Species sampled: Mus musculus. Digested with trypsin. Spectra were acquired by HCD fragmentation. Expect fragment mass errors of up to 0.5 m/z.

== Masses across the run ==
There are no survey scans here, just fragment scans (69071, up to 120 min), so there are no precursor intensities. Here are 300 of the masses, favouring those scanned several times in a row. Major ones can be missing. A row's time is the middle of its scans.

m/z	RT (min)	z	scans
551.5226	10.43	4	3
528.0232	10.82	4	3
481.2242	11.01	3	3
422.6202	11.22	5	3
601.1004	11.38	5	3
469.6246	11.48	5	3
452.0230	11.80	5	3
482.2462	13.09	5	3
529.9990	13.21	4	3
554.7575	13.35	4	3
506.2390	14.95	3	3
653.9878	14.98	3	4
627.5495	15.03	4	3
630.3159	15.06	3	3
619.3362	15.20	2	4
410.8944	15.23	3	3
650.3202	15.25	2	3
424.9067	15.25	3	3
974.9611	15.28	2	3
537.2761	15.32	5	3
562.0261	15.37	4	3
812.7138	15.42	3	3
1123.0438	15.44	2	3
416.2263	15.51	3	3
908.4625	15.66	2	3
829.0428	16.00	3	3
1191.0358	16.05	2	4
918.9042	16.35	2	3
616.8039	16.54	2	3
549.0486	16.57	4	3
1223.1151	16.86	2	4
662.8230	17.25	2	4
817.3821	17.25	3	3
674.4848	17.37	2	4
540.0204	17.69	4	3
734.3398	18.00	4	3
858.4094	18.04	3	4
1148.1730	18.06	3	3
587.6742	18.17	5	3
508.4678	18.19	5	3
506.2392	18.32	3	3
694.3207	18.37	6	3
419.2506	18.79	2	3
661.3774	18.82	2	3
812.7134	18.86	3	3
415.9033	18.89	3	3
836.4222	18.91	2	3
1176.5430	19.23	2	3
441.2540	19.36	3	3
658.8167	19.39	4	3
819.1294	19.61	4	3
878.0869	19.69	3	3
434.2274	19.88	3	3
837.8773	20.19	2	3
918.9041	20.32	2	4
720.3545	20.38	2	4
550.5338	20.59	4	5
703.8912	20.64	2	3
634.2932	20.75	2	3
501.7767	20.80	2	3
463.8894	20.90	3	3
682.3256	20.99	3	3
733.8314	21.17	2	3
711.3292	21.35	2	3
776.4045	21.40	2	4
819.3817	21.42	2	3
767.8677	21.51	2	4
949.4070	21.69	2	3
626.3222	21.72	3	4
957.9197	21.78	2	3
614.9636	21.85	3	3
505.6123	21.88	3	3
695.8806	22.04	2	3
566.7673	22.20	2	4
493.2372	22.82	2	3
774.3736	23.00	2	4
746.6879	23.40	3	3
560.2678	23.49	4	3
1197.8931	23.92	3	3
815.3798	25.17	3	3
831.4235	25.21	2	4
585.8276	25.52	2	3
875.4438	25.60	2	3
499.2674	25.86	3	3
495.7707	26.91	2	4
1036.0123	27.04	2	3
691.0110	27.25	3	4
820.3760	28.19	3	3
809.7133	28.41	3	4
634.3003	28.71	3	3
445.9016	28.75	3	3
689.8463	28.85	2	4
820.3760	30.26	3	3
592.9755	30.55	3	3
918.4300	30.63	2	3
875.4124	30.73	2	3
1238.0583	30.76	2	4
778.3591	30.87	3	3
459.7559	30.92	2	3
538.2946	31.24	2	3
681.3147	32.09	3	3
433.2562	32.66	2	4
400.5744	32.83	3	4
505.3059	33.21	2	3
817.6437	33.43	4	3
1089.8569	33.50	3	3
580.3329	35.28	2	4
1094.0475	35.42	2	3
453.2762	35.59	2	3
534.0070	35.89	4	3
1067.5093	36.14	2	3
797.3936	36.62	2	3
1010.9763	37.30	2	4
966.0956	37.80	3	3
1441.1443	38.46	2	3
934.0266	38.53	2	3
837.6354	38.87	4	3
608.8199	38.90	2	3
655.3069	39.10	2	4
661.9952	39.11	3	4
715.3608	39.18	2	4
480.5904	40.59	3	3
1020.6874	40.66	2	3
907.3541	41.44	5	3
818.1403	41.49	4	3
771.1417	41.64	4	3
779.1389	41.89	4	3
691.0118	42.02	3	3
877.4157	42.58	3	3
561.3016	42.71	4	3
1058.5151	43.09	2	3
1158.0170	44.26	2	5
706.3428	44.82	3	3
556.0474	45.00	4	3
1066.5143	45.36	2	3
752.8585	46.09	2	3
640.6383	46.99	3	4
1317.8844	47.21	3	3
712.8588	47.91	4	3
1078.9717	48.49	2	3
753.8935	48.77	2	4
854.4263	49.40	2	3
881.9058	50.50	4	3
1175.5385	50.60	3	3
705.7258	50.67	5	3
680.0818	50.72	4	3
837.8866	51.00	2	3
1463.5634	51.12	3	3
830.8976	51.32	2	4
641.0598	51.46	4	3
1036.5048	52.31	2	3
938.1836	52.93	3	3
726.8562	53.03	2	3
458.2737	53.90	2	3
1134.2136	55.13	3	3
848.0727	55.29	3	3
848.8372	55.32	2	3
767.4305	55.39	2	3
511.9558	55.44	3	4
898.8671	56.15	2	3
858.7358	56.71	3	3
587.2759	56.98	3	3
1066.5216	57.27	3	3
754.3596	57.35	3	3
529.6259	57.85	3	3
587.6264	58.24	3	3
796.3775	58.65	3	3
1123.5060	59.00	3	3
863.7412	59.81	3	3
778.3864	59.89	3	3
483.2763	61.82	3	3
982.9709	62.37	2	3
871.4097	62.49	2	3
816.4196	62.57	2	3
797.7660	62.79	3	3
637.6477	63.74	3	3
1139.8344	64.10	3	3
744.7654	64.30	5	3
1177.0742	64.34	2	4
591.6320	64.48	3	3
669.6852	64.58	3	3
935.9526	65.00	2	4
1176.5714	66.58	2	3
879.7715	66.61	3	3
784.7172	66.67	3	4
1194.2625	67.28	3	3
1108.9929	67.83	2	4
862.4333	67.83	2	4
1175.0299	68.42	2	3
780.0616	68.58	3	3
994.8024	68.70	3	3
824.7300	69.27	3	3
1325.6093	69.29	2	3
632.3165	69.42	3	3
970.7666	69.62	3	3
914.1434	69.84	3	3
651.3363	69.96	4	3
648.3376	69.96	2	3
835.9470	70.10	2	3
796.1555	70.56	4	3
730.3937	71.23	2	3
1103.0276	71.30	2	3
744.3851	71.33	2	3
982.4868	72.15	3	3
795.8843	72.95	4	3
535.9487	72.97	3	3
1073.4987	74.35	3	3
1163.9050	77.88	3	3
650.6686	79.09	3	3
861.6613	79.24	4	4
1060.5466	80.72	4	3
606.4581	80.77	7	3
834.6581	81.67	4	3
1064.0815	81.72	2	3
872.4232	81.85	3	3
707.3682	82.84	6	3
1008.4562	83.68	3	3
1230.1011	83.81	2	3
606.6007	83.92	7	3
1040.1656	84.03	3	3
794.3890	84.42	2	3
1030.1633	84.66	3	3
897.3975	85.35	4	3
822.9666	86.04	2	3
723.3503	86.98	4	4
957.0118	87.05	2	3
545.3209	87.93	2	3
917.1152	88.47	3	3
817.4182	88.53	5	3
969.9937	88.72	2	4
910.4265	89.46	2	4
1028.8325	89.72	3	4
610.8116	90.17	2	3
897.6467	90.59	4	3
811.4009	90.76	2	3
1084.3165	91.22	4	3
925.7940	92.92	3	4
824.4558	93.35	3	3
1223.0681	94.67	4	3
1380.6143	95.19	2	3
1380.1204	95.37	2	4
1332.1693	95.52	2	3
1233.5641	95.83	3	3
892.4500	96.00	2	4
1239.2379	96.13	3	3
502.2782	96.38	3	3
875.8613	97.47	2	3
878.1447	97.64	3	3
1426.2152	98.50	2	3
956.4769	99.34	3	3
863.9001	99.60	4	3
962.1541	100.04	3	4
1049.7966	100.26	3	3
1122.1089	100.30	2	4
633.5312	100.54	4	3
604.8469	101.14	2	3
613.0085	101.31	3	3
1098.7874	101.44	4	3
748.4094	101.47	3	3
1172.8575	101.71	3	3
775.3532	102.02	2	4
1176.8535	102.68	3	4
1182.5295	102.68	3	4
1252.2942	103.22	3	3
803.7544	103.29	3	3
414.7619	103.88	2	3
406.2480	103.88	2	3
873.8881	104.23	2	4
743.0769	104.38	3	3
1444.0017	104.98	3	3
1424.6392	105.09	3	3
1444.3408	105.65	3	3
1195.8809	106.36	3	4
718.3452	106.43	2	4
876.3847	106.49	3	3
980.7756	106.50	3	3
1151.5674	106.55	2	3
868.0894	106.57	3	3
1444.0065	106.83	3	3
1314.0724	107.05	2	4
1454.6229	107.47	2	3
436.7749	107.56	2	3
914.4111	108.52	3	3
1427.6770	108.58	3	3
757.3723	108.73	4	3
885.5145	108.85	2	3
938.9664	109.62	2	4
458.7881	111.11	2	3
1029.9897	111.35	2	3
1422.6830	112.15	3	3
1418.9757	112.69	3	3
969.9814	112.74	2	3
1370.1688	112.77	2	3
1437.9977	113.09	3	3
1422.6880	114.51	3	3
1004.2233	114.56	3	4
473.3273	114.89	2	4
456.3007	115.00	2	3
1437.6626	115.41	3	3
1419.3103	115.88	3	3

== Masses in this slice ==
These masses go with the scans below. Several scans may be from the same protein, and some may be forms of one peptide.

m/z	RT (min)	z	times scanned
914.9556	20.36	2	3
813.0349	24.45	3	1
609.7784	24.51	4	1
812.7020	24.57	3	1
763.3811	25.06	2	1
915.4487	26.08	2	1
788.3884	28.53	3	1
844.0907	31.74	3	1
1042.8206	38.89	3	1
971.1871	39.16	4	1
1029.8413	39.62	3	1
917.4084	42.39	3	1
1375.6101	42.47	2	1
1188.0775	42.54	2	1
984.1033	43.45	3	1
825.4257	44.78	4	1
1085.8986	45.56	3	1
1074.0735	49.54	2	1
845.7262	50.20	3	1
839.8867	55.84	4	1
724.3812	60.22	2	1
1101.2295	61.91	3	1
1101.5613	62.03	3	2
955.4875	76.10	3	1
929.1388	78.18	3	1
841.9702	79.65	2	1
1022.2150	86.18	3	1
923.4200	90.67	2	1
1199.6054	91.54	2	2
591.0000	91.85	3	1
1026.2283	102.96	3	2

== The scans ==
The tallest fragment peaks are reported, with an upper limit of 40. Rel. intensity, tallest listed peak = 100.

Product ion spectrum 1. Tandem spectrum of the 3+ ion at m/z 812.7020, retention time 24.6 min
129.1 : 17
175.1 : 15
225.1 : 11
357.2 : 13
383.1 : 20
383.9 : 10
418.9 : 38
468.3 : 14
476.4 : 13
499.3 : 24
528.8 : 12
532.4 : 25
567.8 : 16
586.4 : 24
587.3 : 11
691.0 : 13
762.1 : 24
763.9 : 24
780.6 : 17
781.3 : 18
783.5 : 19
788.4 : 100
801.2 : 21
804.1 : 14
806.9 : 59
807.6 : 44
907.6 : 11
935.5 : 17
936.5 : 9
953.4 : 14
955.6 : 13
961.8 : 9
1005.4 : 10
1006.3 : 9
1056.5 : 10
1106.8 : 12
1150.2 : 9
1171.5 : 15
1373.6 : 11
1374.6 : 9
Assignments:
- y1, 175.1
- y4, 499.3
- y8, 953.4
- y9, 1056.5
- y9++, 528.8
- y10, 1171.5
- y12, 1373.6
- y14++, 801.2
- y17++, 907.6
- y21++, 1106.8
- y22++, 1150.2
- b2, 225.1
- b8++, 383.1
- b9++, 418.9
- b10, 935.5
- b10++, 468.3
- b11++, 532.4
- b12++, 567.8
- b14++, 691.0
- y5 or y10++, 586.4
- y12 M+1, 1374.6
Top hit: HSGGHFAAAVQAMDCETHSPQVR - secure

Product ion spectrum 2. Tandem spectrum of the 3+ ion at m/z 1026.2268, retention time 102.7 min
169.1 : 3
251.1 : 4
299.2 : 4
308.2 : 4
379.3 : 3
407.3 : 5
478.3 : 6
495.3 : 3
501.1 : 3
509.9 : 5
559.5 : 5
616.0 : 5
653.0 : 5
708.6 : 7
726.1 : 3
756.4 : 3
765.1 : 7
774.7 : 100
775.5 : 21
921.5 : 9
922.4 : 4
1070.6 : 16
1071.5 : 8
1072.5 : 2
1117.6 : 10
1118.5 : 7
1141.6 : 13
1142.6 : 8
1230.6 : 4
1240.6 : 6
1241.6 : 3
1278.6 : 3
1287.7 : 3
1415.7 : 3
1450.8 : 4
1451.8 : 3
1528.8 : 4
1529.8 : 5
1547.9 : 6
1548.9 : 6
Assignments:
- y9, 1070.6
- y10, 1141.6
- y11, 1240.6
- y13, 1450.8
- y13++, 726.1
- y14, 1547.9
- y14++, 774.7
- b2, 251.1
- b9, 921.5
- b10++, 509.9
- b11, 1117.6
- b12, 1230.6
- b12++, 616.0
- b13, 1287.7
- b14, 1415.7
- b14++, 708.6
- b15, 1528.8
- b15++, 765.1
- b9 M+1, 922.4
- y9 M+1, 1071.5
- b11 M+1, 1118.5
- y10 M+1, 1142.6
- y11 M+1, 1241.6
- y13 M+1, 1451.8
- y14 M+1, 1548.9
Top hit: LHPAVQDGCPVLGQLPPLVAPSLLEQEVR isolated at M+1 - probable

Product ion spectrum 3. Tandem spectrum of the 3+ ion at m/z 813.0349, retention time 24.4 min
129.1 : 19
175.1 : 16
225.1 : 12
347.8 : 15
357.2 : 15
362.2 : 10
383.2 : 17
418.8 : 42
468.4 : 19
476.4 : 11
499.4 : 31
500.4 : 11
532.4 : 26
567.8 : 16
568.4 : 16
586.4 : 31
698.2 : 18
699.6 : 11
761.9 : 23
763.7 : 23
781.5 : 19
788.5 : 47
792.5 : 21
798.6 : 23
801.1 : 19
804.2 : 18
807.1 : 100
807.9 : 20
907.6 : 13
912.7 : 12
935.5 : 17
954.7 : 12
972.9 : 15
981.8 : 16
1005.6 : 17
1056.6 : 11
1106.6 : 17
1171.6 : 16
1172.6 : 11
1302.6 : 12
Assignments:
- y1, 175.1
- y4, 499.4
- y5, 586.4
- y6++, 362.2
- y9, 1056.6
- y10, 1171.6
- y11, 1302.6
- y14++, 801.1
- y17++, 907.6
- y21++, 1106.6
- b2, 225.1
- b5, 476.4
- b7++, 347.8
- b8++, 383.2
- b9++, 418.8
- b10, 935.5
- b10++, 468.4
- b11++, 532.4
- b12++, 567.8
- y4 M+1, 500.4
- y10 M+1, 1172.6
Top hit: HSGGHFAAAVQAMDCETHSPQVR isolated at M+1 - probable

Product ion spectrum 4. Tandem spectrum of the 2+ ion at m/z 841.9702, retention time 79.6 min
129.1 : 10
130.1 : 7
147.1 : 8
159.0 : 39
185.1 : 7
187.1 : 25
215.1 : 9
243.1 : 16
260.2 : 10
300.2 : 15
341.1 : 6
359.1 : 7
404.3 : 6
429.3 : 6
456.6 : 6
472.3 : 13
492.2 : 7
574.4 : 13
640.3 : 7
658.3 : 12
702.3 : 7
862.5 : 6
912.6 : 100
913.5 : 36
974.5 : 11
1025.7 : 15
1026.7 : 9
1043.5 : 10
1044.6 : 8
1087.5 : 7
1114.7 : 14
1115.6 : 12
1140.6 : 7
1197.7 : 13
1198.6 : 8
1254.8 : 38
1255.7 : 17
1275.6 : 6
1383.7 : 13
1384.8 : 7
Assignments:
- y1, 147.1
- y2, 260.2
- y4, 404.3
- y6, 574.4
- y7, 702.3
- y9, 912.6
- y10, 1025.7
- y11, 1140.6
- y12, 1197.7
- y13, 1254.8
- y14, 1383.7
- b2, 187.1
- b3, 300.2
- b4, 429.3
- b7, 658.3
- y1-H2O, 129.1
- y2-NH3, 243.1
- b7-H2O, 640.3
- a2, 159.0
- y9 M+1, 913.5
- y10 M+1, 1026.7
- y12 M+1, 1198.6
- y13 M+1, 1255.7
- y14 M+1, 1384.8
Top hit: SVLEGGDIPLQGLSGLK - secure

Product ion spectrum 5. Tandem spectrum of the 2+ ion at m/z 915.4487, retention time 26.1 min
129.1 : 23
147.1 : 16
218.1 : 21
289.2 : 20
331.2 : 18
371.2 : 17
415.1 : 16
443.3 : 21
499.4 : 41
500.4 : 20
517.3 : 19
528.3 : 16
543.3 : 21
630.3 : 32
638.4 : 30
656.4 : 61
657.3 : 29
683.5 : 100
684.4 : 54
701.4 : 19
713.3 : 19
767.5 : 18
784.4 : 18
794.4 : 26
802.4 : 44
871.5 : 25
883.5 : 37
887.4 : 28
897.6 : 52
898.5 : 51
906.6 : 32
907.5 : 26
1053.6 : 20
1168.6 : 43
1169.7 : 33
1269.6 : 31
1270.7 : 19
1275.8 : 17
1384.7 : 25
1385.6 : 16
Assignments:
- y1, 147.1
- y2, 218.1
- y3, 289.2
- y5, 499.4
- y7, 683.5
- y11, 1053.6
- y12, 1168.6
- y13, 1269.6
- y14, 1384.7
- y1-H2O, 129.1
- y8-NH3, 794.4
- b6-H2O, 543.3
- prec-H2O++, 906.6
- y7 M+1, 684.4
- y12 M+1, 1169.7
- y13 M+1, 1270.7
- y14 M+1, 1385.6
Top hit: LSSSADTN[Deamidated]GNAQPSPLAAK - probable or LSSSADTNGNAQ[Deamidated]PSPLAAK - outside chance
The fragments leave the site open.

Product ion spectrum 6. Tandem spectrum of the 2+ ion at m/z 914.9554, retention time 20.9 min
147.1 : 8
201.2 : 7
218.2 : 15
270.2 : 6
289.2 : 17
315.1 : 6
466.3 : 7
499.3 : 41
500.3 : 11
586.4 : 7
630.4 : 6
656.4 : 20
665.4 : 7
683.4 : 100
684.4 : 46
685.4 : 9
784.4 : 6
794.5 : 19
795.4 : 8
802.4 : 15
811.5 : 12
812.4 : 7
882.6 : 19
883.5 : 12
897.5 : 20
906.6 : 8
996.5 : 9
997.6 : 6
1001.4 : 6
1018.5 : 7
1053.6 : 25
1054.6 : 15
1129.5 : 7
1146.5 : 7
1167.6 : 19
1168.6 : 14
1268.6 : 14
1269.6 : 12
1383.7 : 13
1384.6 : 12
Compared with scan 5, the neutral mass is about 0.99 Da lighter. Shared peaks include that scan's y1, y2, y3, y5, y7 and y11.
Assignments:
- y1, 147.1
- y2, 218.2
- y3, 289.2
- y5, 499.3
- y6, 586.4
- y7, 683.4
- y8, 811.5
- y9, 882.6
- y10, 996.5
- y11, 1053.6
- y12, 1167.6
- y13, 1268.6
- y14, 1383.7
- b11, 1018.5
- b12, 1146.5
- y7-H2O, 665.4
- y8-NH3, 794.5
- b3-H2O, 270.2
- b11-NH3, 1001.4
- b12-NH3, 1129.5
- y5 M+1, 500.3
- y7 M+1, 684.4
- y8-NH3 M+1, 795.4
- y8 M+1, 812.4
- y9 M+1, 883.5
- y10 M+1, 997.6
- y11 M+1, 1054.6
- y12 M+1, 1168.6
- y13 M+1, 1269.6
- y14 M+1, 1384.6
Top hit: LSSSADTNGNAQPSPLAAK - secure

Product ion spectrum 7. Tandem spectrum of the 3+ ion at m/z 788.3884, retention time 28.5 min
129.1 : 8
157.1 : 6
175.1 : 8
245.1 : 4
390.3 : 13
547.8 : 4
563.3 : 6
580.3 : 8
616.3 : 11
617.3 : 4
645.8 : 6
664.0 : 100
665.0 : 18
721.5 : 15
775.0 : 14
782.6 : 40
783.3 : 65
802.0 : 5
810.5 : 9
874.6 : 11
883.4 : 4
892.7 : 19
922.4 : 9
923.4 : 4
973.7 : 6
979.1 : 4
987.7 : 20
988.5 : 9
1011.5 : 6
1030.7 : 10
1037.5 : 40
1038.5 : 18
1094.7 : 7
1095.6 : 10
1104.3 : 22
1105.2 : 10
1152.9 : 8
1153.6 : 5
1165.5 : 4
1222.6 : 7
Assignments:
- y1, 175.1
- y4, 390.3
- y6, 616.3
- y13++, 664.0
- y14++, 721.5
- y18++, 892.7
- y20++, 1030.7
- y21++, 1104.3
- b4, 580.3
- b8, 922.4
- b9, 1037.5
- b10++, 547.8
- b11, 1165.5
- b12, 1222.6
- b15++, 810.5
- b16++, 874.6
- b18++, 987.7
- y1-H2O, 157.1
- y9-NH3, 1011.5
- b4-NH3, 563.3
- a1, 129.1
- prec-H2O+++, 782.6
- y6 M+1, 617.3
- b8 M+1, 923.4
- b9 M+1, 1038.5
Top hit: RFFEAAAEDGAGLQRQPETGGR - secure

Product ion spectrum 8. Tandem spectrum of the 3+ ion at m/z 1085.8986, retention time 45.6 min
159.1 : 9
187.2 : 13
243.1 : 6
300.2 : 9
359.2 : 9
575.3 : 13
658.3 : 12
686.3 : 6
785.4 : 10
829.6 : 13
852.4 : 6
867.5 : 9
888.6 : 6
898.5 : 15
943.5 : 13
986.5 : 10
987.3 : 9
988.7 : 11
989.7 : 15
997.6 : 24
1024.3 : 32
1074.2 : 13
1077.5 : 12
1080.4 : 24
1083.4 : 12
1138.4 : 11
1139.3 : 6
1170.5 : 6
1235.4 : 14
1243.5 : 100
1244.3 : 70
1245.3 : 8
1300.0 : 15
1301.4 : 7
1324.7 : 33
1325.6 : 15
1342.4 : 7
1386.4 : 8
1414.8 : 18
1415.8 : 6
Compared with scan 4, the neutral mass is about 1572.75 Da heavier. Recurring here: scan 4's b2, b3 and b7.
Assignments:
- y3, 359.2
- y5, 575.3
- y10, 1077.5
- y21++, 1074.2
- y22++, 1138.4
- y24++, 1243.5
- y25++, 1300.0
- y28+++, 943.5
- y29+++, 986.5
- y30+++, 1024.3
- b2, 187.2
- b3, 300.2
- b7, 658.3
- a2, 159.1
Top hit: SVLEGGDIPLQGLSGLKRPSSSASTKDSESPR - probable

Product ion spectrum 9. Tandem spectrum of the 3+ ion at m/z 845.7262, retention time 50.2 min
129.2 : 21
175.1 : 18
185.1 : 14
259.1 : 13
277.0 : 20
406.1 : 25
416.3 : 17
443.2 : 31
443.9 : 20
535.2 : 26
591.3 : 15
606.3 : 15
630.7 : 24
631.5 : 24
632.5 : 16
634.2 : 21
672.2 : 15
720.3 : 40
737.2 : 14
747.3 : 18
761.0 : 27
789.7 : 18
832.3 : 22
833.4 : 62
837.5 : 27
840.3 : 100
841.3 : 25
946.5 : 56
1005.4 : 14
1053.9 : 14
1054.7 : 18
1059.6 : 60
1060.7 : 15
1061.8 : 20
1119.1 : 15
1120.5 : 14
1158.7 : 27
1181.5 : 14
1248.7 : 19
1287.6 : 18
Assignments:
- y1, 175.1
- y4, 416.3
- y8++, 443.2
- y11++, 630.7
- y13++, 737.2
- y17++, 1005.4
- y18++, 1061.8
- b20++, 1181.5
Top hit: QERLEEMFPDEMDTPRDVAAR - probable

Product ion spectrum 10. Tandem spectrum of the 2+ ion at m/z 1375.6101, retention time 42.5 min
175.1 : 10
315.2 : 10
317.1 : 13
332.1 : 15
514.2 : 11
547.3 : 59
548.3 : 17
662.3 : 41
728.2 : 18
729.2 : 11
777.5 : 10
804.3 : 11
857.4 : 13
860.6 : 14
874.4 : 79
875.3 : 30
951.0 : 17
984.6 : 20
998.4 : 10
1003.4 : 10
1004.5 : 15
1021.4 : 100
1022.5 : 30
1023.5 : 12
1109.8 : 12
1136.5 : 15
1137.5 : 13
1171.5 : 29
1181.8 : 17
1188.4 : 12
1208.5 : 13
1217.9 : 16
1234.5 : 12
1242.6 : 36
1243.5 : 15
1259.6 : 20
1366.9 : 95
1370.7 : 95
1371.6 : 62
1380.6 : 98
Assignments:
- y3, 332.1
- y5, 547.3
- y6, 662.3
- y7, 777.5
- y8, 874.4
- y9, 1021.4
- y10, 1136.5
- y12, 1380.6
- y23++, 1217.9
- b3, 317.1
- b12, 1171.5
- b13, 1242.6
- b14, 1370.7
- y3-NH3, 315.2
- y8-NH3, 857.4
- y9-NH3, 1004.5
- y23-H2O++, 1208.5
- b6-H2O, 514.2
- b8-H2O, 728.2
- y9-H2O or y18++, 1003.4
- prec-H2O++, 1366.9
- y5 M+1, 548.3
- y8 M+1, 875.3
- y9 M+1, 1022.5
- y10 M+1, 1137.5
- b13 M+1, 1243.5
- b14 M+1, 1371.6
Top hit: MGQAGSTISNSHAQPFDFPDDSQNAK - secure

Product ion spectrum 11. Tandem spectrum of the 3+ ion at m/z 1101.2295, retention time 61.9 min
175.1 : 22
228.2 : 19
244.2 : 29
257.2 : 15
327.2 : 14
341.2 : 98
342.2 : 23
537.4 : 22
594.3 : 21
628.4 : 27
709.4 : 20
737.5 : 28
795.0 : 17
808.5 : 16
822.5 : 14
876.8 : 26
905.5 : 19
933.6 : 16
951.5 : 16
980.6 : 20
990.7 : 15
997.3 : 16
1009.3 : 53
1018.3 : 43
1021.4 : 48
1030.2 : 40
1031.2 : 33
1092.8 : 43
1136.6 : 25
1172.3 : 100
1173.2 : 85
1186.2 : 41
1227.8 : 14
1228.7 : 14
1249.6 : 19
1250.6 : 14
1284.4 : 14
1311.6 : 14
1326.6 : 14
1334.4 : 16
Assignments:
- y2, 244.2
- y3, 341.2
- y5, 537.4
- y19++, 1092.8
- b2, 228.2
- b3, 327.2
- b13++, 737.5
- b15++, 876.8
- b21++, 1227.8
- b22++, 1284.4
- b11-H2O, 1228.7
- b17++ or b9, 990.7
Top hit: INVVNNHQAKQNLYDLDEDDDIVVPVPPK - probable

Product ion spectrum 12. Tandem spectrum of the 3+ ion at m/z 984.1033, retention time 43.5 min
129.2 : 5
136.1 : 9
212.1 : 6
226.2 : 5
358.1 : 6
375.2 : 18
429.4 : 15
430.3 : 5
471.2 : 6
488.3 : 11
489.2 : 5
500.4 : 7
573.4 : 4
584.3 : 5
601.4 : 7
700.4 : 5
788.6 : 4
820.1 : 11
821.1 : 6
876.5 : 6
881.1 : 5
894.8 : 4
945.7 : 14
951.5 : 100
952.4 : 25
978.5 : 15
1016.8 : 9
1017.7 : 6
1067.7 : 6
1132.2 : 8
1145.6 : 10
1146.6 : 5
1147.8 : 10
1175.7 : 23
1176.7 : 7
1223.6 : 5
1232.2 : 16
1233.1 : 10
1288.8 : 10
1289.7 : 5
Assignments:
- y4, 429.4
- y5, 500.4
- y7, 700.4
- y11, 1145.6
- y18++, 881.1
- y21++, 1067.7
- y22++, 1132.2
- y23++, 1175.7
- y24++, 1232.2
- y25++, 1288.8
- b2, 212.1
- b3, 375.2
- b4, 488.3
- b5, 601.4
- y1-H2O, 129.2
- b3-NH3, 358.1
- b4-NH3, 471.2
- b5-NH3, 584.3
- prec-H2O+++, 978.5
- Y immonium, 136.1
- y4 M+1, 430.3
- b4 M+1, 489.2
- y11 M+1, 1146.6
Top hit: NPYLLSEEEDGDGDASIENSDAEAPKGK - probable

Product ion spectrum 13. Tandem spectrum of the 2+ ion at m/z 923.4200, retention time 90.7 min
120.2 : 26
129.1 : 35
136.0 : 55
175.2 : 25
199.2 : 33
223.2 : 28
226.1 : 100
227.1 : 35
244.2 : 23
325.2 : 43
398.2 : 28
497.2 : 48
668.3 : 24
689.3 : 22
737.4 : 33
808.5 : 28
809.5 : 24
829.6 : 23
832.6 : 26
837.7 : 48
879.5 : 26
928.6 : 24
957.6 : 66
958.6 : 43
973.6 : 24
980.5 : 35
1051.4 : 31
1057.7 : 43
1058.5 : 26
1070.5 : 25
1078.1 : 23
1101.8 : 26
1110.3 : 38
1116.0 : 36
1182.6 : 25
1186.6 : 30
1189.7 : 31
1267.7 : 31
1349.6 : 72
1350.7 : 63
Assignments:
- y2, 244.2
- y6, 668.3
- y8, 928.6
- y9, 1057.7
- y10, 1186.6
- y11, 1349.6
- y14++, 837.7
- b4, 398.2
- b5, 497.2
- y1-H2O, 129.1
- y2-H2O, 226.1
- F immonium, 120.2
- Y immonium, 136.0
- y9 M+1, 1058.5
- y11 M+1, 1350.7
Top hit: GDPQVYEELFSYACPK - secure

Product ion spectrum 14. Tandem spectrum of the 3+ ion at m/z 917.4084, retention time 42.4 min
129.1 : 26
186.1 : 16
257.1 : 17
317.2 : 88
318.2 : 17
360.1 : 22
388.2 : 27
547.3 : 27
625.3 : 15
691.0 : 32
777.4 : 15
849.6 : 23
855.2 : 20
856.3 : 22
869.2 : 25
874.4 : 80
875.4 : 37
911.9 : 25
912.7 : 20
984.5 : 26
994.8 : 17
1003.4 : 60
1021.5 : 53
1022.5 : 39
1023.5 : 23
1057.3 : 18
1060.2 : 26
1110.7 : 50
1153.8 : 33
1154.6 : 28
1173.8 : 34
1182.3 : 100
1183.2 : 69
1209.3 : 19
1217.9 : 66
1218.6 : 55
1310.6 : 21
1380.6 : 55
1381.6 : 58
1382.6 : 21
Same neutral mass as scan 10, at another charge and at about the same time. Recurring here: scan 10's b3, y5, y7, y8, y9, y12 and y23++.
Assignments:
- y5, 547.3
- y7, 777.4
- y8, 874.4
- y9, 1021.5
- y12, 1380.6
- y12++, 691.0
- y18++, 1003.4
- y21++, 1153.8
- y22++, 1182.3
- y23++, 1217.9
- y24+++, 855.2
- b3, 317.2
- b4, 388.2
- y1-H2O, 129.1
- a4, 360.1
- y8-H2O or b17-H2O++, 856.3
- y8 M+1, 875.4
- y9 M+1, 1022.5
- y12 M+1, 1381.6
Top hit: MGQAGSTISNSHAQPFDFPDDSQNAK - probable

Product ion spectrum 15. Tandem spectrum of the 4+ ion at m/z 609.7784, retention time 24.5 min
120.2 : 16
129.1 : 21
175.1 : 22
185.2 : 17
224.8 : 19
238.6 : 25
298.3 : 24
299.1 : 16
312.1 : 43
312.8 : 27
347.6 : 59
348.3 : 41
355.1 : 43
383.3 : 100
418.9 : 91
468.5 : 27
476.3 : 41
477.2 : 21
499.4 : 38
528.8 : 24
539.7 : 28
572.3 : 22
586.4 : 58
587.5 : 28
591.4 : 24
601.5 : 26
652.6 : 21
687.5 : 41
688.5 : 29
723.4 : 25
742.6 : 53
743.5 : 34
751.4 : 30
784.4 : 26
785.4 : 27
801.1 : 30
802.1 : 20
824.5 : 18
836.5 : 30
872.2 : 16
Same neutral mass as scan 1, at another charge and at about the same time. Recurring here: that scan's b8++, b9++, b10++, y1, y4 and y14++.
Assignments:
- y1, 175.1
- y4, 499.4
- y5, 586.4
- y6, 723.4
- y7, 824.5
- y12++, 687.5
- y13++, 751.4
- y14++, 801.1
- y16++, 872.2
- b5, 476.3
- b5++, 238.6
- b6++, 312.1
- b7++, 347.6
- b8++, 383.3
- b9++, 418.9
- b10++, 468.5
- b15++, 742.6
- b9 or y15++, 836.5
- F immonium, 120.2
- y5 M+1, 587.5
Top hit: HSGGHFAAAVQAMDCETHSPQVR - secure

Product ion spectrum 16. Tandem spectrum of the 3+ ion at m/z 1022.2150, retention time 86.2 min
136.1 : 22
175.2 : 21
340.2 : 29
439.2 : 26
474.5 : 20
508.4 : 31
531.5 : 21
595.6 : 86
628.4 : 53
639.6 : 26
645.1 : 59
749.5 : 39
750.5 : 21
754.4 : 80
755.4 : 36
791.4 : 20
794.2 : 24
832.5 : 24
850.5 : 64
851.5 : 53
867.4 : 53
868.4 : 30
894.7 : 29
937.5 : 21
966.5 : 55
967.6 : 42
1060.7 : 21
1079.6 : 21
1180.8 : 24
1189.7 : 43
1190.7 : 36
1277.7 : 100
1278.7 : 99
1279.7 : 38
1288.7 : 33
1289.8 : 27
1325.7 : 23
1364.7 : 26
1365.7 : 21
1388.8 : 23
Assignments:
- y1, 175.2
- y3, 439.2
- y6, 754.4
- y7, 867.4
- y8, 966.5
- y9, 1079.6
- y10, 1180.8
- y11, 1277.7
- y11++, 639.6
- y12, 1364.7
- b5, 508.4
- b7, 749.5
- b8, 850.5
- b9++, 474.5
- b10, 1060.7
- b11, 1189.7
- b11++, 595.6
- b12, 1288.7
- b12++, 645.1
- b15++, 794.2
- b17++, 894.7
- b8-H2O, 832.5
- Y immonium, 136.1
- b7 M+1, 750.5
- y6 M+1, 755.4
- y7 M+1, 868.4
- y8 M+1, 967.6
- b11 M+1, 1190.7
- y11 M+1, 1278.7
- b12 M+1, 1289.8
- y12 M+1, 1365.7
Top hit: ALSHVLQTPIEVVQANSPTIVIGEEYTR - secure

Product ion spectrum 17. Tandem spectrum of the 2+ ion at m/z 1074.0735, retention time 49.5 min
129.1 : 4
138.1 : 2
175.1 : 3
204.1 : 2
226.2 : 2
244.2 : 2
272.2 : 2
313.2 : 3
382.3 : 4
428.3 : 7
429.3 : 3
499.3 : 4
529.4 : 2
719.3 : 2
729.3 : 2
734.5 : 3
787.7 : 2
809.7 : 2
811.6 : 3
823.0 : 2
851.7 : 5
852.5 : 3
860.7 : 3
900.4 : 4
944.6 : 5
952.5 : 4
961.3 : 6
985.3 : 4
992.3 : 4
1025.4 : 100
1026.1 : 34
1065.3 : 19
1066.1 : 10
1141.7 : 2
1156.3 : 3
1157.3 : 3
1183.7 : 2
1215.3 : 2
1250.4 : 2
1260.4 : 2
Assignments:
- y4, 428.3
- y5, 529.4
- y7, 729.3
- b6, 719.3
- b3-H3PO4, 382.3
- b16-H3PO4++, 811.6
- prec-H3PO4++, 1025.4
- prec-H2O++, 1065.3
- y4 M+1, 429.3
Top hit: RRS[Phospho]PAAFTSPPIGTVTPALK - uncertain or RRSPAAFTS[Phospho]PPIGTVTPALK - outside chance
The fragments leave the site open.

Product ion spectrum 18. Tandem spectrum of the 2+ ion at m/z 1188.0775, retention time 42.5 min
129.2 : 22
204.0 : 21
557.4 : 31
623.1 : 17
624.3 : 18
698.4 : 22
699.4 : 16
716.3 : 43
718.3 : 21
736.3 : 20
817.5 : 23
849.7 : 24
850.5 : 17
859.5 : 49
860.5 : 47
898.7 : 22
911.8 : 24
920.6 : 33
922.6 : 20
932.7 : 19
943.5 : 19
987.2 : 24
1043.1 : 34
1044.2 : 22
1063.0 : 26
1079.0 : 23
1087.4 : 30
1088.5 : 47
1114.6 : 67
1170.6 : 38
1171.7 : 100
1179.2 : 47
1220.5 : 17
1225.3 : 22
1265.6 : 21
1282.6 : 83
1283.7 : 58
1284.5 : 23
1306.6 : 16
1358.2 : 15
Assignments:
- y2, 204.0
- y7, 716.3
- y11, 1114.6
- y13, 1282.6
- y21++, 1087.4
- b7, 736.3
- y1-H2O, 129.2
- y7-H2O, 698.4
- y13-NH3, 1265.6
- b7-H2O, 718.3
- y8 or b8-H2O, 817.5
- y13 M+1, 1283.7
Top hit: SIYGDAEVQEPAPSLTPSRGDGK isolated at M+1 - favoured or SIYGDAEVQ[Deamidated]EPAPSLTPSRGDGK - outside chance
Either deamidation, or the instrument picked a heavier isotope.

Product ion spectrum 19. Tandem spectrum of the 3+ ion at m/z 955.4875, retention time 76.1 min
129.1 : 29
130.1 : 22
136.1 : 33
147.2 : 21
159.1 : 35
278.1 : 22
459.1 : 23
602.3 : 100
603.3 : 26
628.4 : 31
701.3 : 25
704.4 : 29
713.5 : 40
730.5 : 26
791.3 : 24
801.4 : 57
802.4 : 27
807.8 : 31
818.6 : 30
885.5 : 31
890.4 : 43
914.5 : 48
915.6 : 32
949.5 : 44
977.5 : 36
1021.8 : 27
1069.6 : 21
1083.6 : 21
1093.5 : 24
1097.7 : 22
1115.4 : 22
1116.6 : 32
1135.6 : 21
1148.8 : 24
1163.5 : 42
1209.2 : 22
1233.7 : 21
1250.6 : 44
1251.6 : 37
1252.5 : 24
Assignments: -
Top hit: unknown

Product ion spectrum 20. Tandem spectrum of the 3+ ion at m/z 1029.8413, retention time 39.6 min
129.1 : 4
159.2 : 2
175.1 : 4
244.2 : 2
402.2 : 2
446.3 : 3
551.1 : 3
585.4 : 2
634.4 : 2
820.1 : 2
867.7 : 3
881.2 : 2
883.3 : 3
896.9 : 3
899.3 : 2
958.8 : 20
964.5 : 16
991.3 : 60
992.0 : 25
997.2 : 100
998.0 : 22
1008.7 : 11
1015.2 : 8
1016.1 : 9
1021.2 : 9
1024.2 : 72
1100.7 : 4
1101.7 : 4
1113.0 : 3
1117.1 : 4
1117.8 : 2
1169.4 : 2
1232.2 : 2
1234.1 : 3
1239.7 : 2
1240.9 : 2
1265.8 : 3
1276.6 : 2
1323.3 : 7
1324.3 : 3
Assignments: -
Top hit: no reliable match

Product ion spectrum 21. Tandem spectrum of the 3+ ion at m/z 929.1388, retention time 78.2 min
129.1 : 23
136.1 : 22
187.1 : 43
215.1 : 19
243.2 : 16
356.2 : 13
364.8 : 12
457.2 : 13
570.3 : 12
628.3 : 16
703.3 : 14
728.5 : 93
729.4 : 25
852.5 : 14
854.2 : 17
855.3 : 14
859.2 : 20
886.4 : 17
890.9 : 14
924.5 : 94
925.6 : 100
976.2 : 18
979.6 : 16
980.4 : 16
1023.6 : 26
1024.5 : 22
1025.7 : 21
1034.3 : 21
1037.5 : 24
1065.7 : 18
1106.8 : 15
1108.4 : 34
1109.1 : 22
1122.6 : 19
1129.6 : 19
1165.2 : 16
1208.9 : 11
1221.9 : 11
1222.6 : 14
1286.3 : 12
Assignments:
- y6, 728.5
- y6++, 364.8
- y8, 924.5
- y9, 1023.6
- y10, 1122.6
- y19++, 1108.4
- y20++, 1165.2
- y21++, 1221.9
- y22++, 1286.3
- b2, 215.1
- b4, 457.2
- b5, 570.3
- y1-H2O, 129.1
- a2, 187.1
- Y immonium, 136.1
- y6 M+1, 729.4
Top hit: TIQNLYDLDEDDDIVVPVPPKQMK - probable

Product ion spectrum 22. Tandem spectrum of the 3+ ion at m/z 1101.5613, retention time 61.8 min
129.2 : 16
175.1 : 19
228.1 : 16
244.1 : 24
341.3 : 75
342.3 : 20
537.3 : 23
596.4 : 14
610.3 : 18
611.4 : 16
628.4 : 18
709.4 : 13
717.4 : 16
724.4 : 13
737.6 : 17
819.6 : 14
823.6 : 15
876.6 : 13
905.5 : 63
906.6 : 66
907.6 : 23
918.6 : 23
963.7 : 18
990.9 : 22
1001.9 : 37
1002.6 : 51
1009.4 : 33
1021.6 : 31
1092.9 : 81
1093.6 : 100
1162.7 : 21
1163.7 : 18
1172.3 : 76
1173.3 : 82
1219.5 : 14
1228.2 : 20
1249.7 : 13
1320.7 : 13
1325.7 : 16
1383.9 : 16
Assignments:
- y2, 244.1
- y3, 341.3
- y5, 537.3
- y9, 963.7
- y19++, 1092.9
- b2, 228.1
- b13++, 737.6
- b15++, 876.6
- b17++, 990.9
- y1-H2O, 129.2
- y7-H2O, 717.4
Top hit: INVVNNHQAKQNLYDLDEDDDIVVPVPPK isolated at M+1 - outside chance or INVVNN[Deamidated]HQAKQNLYDLDEDDDIVVPVPPK - outside chance or INVVN[Deamidated]NHQAKQNLYDLDEDDDIVVPVPPK - outside chance or INVVNNHQAKQN[Deamidated]LYDLDEDDDIVVPVPPK - outside chance

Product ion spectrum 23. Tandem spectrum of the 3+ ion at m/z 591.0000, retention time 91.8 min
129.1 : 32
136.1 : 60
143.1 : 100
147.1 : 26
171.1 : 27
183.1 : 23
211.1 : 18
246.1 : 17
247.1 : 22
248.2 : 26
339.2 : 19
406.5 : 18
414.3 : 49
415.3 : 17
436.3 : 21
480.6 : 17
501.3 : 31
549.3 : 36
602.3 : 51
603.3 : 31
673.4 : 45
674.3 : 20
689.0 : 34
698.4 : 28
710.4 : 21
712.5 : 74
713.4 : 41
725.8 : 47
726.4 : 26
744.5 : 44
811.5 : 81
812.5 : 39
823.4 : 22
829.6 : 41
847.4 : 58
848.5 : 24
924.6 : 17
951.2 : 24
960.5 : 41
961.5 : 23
Assignments:
- y1, 147.1
- y2, 246.1
- y4, 414.3
- y5, 501.3
- y6, 602.3
- y7, 673.4
- y8, 744.5
- y9, 847.4
- y10, 960.5
- y10++, 480.6
- y16++, 829.6
- b2, 211.1
- b5, 549.3
- b6, 712.5
- b7, 811.5
- b7++, 406.5
- b8, 924.6
- y1-H2O, 129.1
- y8-H2O, 726.4
- a2, 183.1
- Y immonium, 136.1
- y4 M+1, 415.3
- y7 M+1, 674.3
- b6 M+1, 713.4
- b7 M+1, 812.5
- y9 M+1, 848.5
- y10 M+1, 961.5
Top hit: LPPLQYVLCAATSPAVK - secure

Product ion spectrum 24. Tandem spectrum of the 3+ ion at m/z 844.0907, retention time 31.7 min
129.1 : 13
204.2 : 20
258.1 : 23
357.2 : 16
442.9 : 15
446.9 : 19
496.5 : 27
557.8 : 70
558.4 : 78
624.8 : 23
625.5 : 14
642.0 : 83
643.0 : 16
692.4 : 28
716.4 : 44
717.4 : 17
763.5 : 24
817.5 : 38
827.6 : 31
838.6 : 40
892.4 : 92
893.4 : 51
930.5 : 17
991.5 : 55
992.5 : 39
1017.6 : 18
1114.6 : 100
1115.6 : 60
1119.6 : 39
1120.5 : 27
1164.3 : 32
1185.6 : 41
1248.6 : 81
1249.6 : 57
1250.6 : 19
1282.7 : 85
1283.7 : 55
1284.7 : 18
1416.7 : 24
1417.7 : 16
Assignments:
- y2, 204.2
- y7, 716.4
- y8, 817.5
- y9, 930.5
- y10, 1017.6
- y11, 1114.6
- y11++, 557.8
- y12, 1185.6
- y13, 1282.7
- y13++, 642.0
- b3, 357.2
- b6, 692.4
- b7, 763.5
- b8, 892.4
- b8++, 446.9
- b9, 991.5
- b9++, 496.5
- b10, 1119.6
- b11, 1248.6
- b11++, 624.8
- b13, 1416.7
- b22++, 1164.3
- a1 or y1-H2O, 129.1
- y7 M+1, 717.4
- b8 M+1, 893.4
- b9 M+1, 992.5
- y11 M+1, 1115.6
- b10 M+1, 1120.5
- b11 M+1, 1249.6
- y13 M+1, 1283.7
- b13 M+1, 1417.7
Top hit: RSIYGDAEVQEPAPSLTPSRGDGK - secure

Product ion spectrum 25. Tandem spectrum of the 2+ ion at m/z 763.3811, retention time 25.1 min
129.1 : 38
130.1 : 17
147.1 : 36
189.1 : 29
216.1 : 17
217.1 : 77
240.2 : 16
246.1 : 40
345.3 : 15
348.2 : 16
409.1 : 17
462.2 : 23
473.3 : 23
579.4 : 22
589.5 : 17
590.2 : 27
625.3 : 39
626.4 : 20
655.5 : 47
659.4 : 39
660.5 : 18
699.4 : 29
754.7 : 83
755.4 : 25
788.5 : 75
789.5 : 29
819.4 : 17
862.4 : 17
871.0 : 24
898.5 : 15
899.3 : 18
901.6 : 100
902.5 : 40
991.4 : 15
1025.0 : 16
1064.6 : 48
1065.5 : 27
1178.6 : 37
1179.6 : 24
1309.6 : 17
Assignments:
- y1, 147.1
- y2, 246.1
- y3, 345.3
- y4, 473.3
- y6, 659.4
- y7, 788.5
- y8, 901.6
- y9, 1064.6
- y10, 1178.6
- y11, 1309.6
- y11++, 655.5
- b2, 217.1
- b3, 348.2
- b4, 462.2
- b5, 625.3
- y1-H2O, 129.1
- a2, 189.1
- prec-H2O++, 754.7
- b5 M+1, 626.4
- y6 M+1, 660.5
- y7 M+1, 789.5
- y8 M+1, 902.5
- y9 M+1, 1065.5
- y10 M+1, 1179.6
Top hit: SEMNYIEGEKVVK - secure

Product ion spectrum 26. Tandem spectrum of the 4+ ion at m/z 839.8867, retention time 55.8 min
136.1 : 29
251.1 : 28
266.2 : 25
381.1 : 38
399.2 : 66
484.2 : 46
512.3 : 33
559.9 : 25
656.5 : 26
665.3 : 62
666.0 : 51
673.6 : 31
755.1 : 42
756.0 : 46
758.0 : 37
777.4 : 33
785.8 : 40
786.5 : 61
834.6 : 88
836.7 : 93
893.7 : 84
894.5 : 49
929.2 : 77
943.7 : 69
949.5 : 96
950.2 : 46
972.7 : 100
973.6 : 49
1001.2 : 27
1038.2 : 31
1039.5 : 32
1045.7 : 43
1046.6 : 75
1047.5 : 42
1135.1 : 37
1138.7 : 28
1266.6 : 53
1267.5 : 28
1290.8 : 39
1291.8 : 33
Assignments:
- y11++, 673.6
- y15++, 836.7
- y16++, 893.7
- y17++, 929.2
- y18++, 972.7
- y23++, 1290.8
- y26+++, 949.5
- y29+++, 1039.5
- b4, 399.2
- b5, 512.3
- b8, 777.4
- b11, 1138.7
- b12, 1266.6
- b15++, 786.5
- y9 or y19++, 1045.7
- Y immonium, 136.1
- b12 M+1, 1267.5
Top hit: [Gln->pyro-Glu]-QETGIAGHPTYQFSANTGPAHYMTEGHLAMR - probable

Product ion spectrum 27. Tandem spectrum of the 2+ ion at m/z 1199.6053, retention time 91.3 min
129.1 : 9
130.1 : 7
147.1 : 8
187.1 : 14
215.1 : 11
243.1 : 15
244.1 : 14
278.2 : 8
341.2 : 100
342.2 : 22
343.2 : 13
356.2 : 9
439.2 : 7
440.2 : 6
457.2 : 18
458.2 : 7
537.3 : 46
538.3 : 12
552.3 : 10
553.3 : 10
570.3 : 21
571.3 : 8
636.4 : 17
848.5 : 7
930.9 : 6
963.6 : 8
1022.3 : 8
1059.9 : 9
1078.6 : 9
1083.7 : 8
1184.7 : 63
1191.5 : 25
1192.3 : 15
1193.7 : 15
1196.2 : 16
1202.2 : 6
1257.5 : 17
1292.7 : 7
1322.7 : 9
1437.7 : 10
Against scan 21, the neutral mass is about 387.20 Da lighter. Shared peaks include that scan's b2, b4 and b5. Moved by the same mass: that scan's y6 to 341.2 (y3 here), y8 to 537.3 (y5 here), y9 to 636.4 (y6 here).
Assignments:
- y1, 147.1
- y2, 244.1
- y3, 341.2
- y5, 537.3
- y6, 636.4
- y8, 848.5
- y9, 963.6
- y10, 1078.6
- y11, 1193.7
- y12, 1322.7
- y13, 1437.7
- b2, 215.1
- b3, 343.2
- b4, 457.2
- b5, 570.3
- y1-H2O, 129.1
- y19-H2O++, 1083.7
- b4-H2O, 439.2
- b5-H2O, 552.3
- b5-NH3, 553.3
- a2, 187.1
- a11, 1292.7
- b4 M+1, 458.2
- y5 M+1, 538.3
- b5 M+1, 571.3
Top hit: TIQNLYDLDEDDDIVVPVPPK - secure

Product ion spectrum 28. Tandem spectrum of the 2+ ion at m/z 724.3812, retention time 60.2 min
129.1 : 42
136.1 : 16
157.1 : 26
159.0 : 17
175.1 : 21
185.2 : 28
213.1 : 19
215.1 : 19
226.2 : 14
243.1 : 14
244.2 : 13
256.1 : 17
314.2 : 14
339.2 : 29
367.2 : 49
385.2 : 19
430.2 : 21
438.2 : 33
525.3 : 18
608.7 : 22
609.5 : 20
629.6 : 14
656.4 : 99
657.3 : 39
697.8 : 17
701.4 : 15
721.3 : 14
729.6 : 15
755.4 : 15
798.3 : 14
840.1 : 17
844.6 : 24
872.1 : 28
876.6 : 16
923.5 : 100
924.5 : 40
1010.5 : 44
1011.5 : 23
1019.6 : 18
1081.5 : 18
Assignments:
- y1, 175.1
- y4, 430.2
- y6, 656.4
- y7, 755.4
- y9, 923.5
- y10, 1010.5
- y11, 1081.5
- b4, 367.2
- b5, 438.2
- b6, 525.3
- y1-H2O, 157.1
- a3, 226.2
- a4, 339.2
- y6 M+1, 657.3
- y9 M+1, 924.5
- y10 M+1, 1011.5
Top hit: [Gln->pyro-Glu]-QAALASPAVPEPSAR - secure

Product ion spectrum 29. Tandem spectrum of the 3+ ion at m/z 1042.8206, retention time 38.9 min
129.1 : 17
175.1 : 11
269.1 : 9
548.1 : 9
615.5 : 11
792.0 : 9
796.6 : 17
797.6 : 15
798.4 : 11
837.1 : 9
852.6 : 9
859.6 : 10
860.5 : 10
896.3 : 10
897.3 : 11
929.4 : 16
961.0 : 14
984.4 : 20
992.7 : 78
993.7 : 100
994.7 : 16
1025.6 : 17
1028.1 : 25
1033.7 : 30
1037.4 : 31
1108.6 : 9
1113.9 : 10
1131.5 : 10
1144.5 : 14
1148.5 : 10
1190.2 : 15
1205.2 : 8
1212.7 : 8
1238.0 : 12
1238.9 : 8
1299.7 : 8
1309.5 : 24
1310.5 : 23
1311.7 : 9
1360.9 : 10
Assignments:
- b9, 984.4
- b16++, 896.3
- b17++, 961.0
- b18++, 1025.6
- y1-H2O, 129.1
- y6-NH3, 615.5
Top hit: QNRADKSALGPEDFM[Oxidation]DEEDLSEFGIAPK isolated at M+1 - uncertain

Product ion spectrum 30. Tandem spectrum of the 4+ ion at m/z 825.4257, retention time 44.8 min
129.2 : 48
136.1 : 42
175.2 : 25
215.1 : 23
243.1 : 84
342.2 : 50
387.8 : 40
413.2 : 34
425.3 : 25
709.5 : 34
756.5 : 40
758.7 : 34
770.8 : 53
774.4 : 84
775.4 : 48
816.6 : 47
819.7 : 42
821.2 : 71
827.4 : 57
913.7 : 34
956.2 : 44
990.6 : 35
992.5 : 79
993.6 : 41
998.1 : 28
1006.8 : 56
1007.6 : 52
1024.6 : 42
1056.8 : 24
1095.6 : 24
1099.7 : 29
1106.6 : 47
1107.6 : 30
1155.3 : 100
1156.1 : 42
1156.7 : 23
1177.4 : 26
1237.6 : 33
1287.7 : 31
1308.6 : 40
Assignments:
- y7, 774.4
- y7++, 387.8
- y15++, 758.7
- y16++, 827.4
- y19++, 956.2
- y22++, 1106.6
- y23++, 1155.3
- y23+++, 770.8
- b8, 990.6
- b11, 1287.7
- b22++, 1177.4
- y1-H2O, 129.2
- b18-H2O++ or y20-NH3++, 998.1
- y20++ or b18++, 1006.8
- prec-H2O++++, 821.2
- Y immonium, 136.1
- y7 M+1, 775.4
Top hit: KIEIIEYTPTVTSLGHTEPGGEATPSKEGEK - probable

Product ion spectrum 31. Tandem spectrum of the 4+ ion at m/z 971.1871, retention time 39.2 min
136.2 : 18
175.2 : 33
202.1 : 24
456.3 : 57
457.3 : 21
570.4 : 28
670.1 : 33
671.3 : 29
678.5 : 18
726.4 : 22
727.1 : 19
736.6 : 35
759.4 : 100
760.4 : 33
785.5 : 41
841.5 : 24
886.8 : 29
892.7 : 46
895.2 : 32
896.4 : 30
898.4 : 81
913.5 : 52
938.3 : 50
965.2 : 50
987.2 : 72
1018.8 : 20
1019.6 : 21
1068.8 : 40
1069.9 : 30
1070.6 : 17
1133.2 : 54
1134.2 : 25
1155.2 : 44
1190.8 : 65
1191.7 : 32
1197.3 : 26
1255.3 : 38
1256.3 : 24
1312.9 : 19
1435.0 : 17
Assignments:
- y1, 175.2
- y4, 456.3
- y5, 570.4
- y7, 785.5
- y8, 913.5
- b17++, 987.2
- b18++, 1068.8
- b19++, 1133.2
- b20++, 1190.8
- b21++, 1255.3
- b22++, 1312.9
- b24++, 1435.0
- b27+++, 1070.6
- b6-NH3, 678.5
- Y immonium, 136.2
- y4 M+1, 457.3
Top hit: SRVPVRAPQQYSEDEDDYEDEDEDVQNTNPAIR isolated at M+2 - probable

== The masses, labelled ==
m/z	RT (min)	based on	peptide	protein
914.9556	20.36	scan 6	LSSSADTNGNAQPSPLAAK	Sorbs1
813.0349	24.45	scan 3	HSGGHFAAAVQAMDCETHSPQVR isolated at M+1	Dyrk1a
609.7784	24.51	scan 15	HSGGHFAAAVQAMDCETHSPQVR	Dyrk1a
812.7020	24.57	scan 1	HSGGHFAAAVQAMDCETHSPQVR	Dyrk1a
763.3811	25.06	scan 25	SEMNYIEGEKVVK	Sorbs1
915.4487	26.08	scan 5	LSSSADTN[Deamidated]GNAQPSPLAAK (site uncertain)	Sorbs1
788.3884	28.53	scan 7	RFFEAAAEDGAGLQRQPETGGR	Misp3
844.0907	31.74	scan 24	RSIYGDAEVQEPAPSLTPSRGDGK	Misp3
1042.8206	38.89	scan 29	QNRADKSALGPEDFM[Oxidation]DEEDLSEFGIAPK isolated at M+1 (uncertain)	Gpatch1, if the peptide is right
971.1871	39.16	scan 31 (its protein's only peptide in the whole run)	SRVPVRAPQQYSEDEDDYEDEDEDVQNTNPAIR isolated at M+2	Bap1 (rests on one peptide)
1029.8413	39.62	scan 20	unassigned	-
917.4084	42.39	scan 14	MGQAGSTISNSHAQPFDFPDDSQNAK	Gja1
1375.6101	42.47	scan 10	MGQAGSTISNSHAQPFDFPDDSQNAK	Gja1
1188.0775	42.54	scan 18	SIYGDAEVQEPAPSLTPSRGDGK isolated at M+1 (uncertain)	Misp3
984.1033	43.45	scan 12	NPYLLSEEEDGDGDASIENSDAEAPKGK	Nemf
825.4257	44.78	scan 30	KIEIIEYTPTVTSLGHTEPGGEATPSKEGEK	Ssh2
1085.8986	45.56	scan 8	SVLEGGDIPLQGLSGLKRPSSSASTKDSESPR	a variant or close relative of Sorbs1
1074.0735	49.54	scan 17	RRS[Phospho]PAAFTSPPIGTVTPALK (uncertain)	Poldip3, if the peptide is right
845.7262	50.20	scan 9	QERLEEMFPDEMDTPRDVAAR	Tsr1
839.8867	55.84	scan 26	[Gln->pyro-Glu]-QETGIAGHPTYQFSANTGPAHYMTEGHLAMR	Dyrk1a
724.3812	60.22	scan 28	[Gln->pyro-Glu]-QAALASPAVPEPSAR	Misp3
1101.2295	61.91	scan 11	INVVNNHQAKQNLYDLDEDDDIVVPVPPK	Poldip3
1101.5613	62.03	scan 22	INVVNNHQAKQNLYDLDEDDDIVVPVPPK isolated at M+1 (only a guess)	Poldip3, if the peptide is right
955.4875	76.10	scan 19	unassigned	-
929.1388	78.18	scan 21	TIQNLYDLDEDDDIVVPVPPKQMK	a variant or close relative of Poldip3
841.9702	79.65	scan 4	SVLEGGDIPLQGLSGLK	Sorbs1
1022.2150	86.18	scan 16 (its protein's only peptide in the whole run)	ALSHVLQTPIEVVQANSPTIVIGEEYTR	Otud6a (rests on one peptide)
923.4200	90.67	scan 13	GDPQVYEELFSYACPK	Eif3l
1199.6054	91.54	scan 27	TIQNLYDLDEDDDIVVPVPPK	a variant or close relative of Poldip3
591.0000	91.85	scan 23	LPPLQYVLCAATSPAVK	Tfcp2l1
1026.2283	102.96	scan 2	LHPAVQDGCPVLGQLPPLVAPSLLEQEVR isolated at M+1	Misp3

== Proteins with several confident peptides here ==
- Scans 1, 3, 15 and 26: 2 peptides of Dual specificity tyrosine-phosphorylation-regulated kinase 1A (Dyrk1a, Q61214). These scans cover residues 537-559 and 710-740 of its 763 residues.
- Scans 2, 7, 18, 24 and 28: 5 peptides of MISP family member 3 (Misp3, A0A087WQ89). These scans cover residues 76-90, 101-151 and 165-188 of its 206 residues.
- Scans 4, 5, 6, 8 and 25: 4 peptides of Sorbin and SH3 domain-containing protein 1 (Sorbs1, Q62417) or of its close relatives.
- Scans 11, 21 and 27: 3 peptides of Polymerase delta-interacting protein 3 (Poldip3, Q8BG81) or of its close relatives. Scans 17 and 22 may belong here too.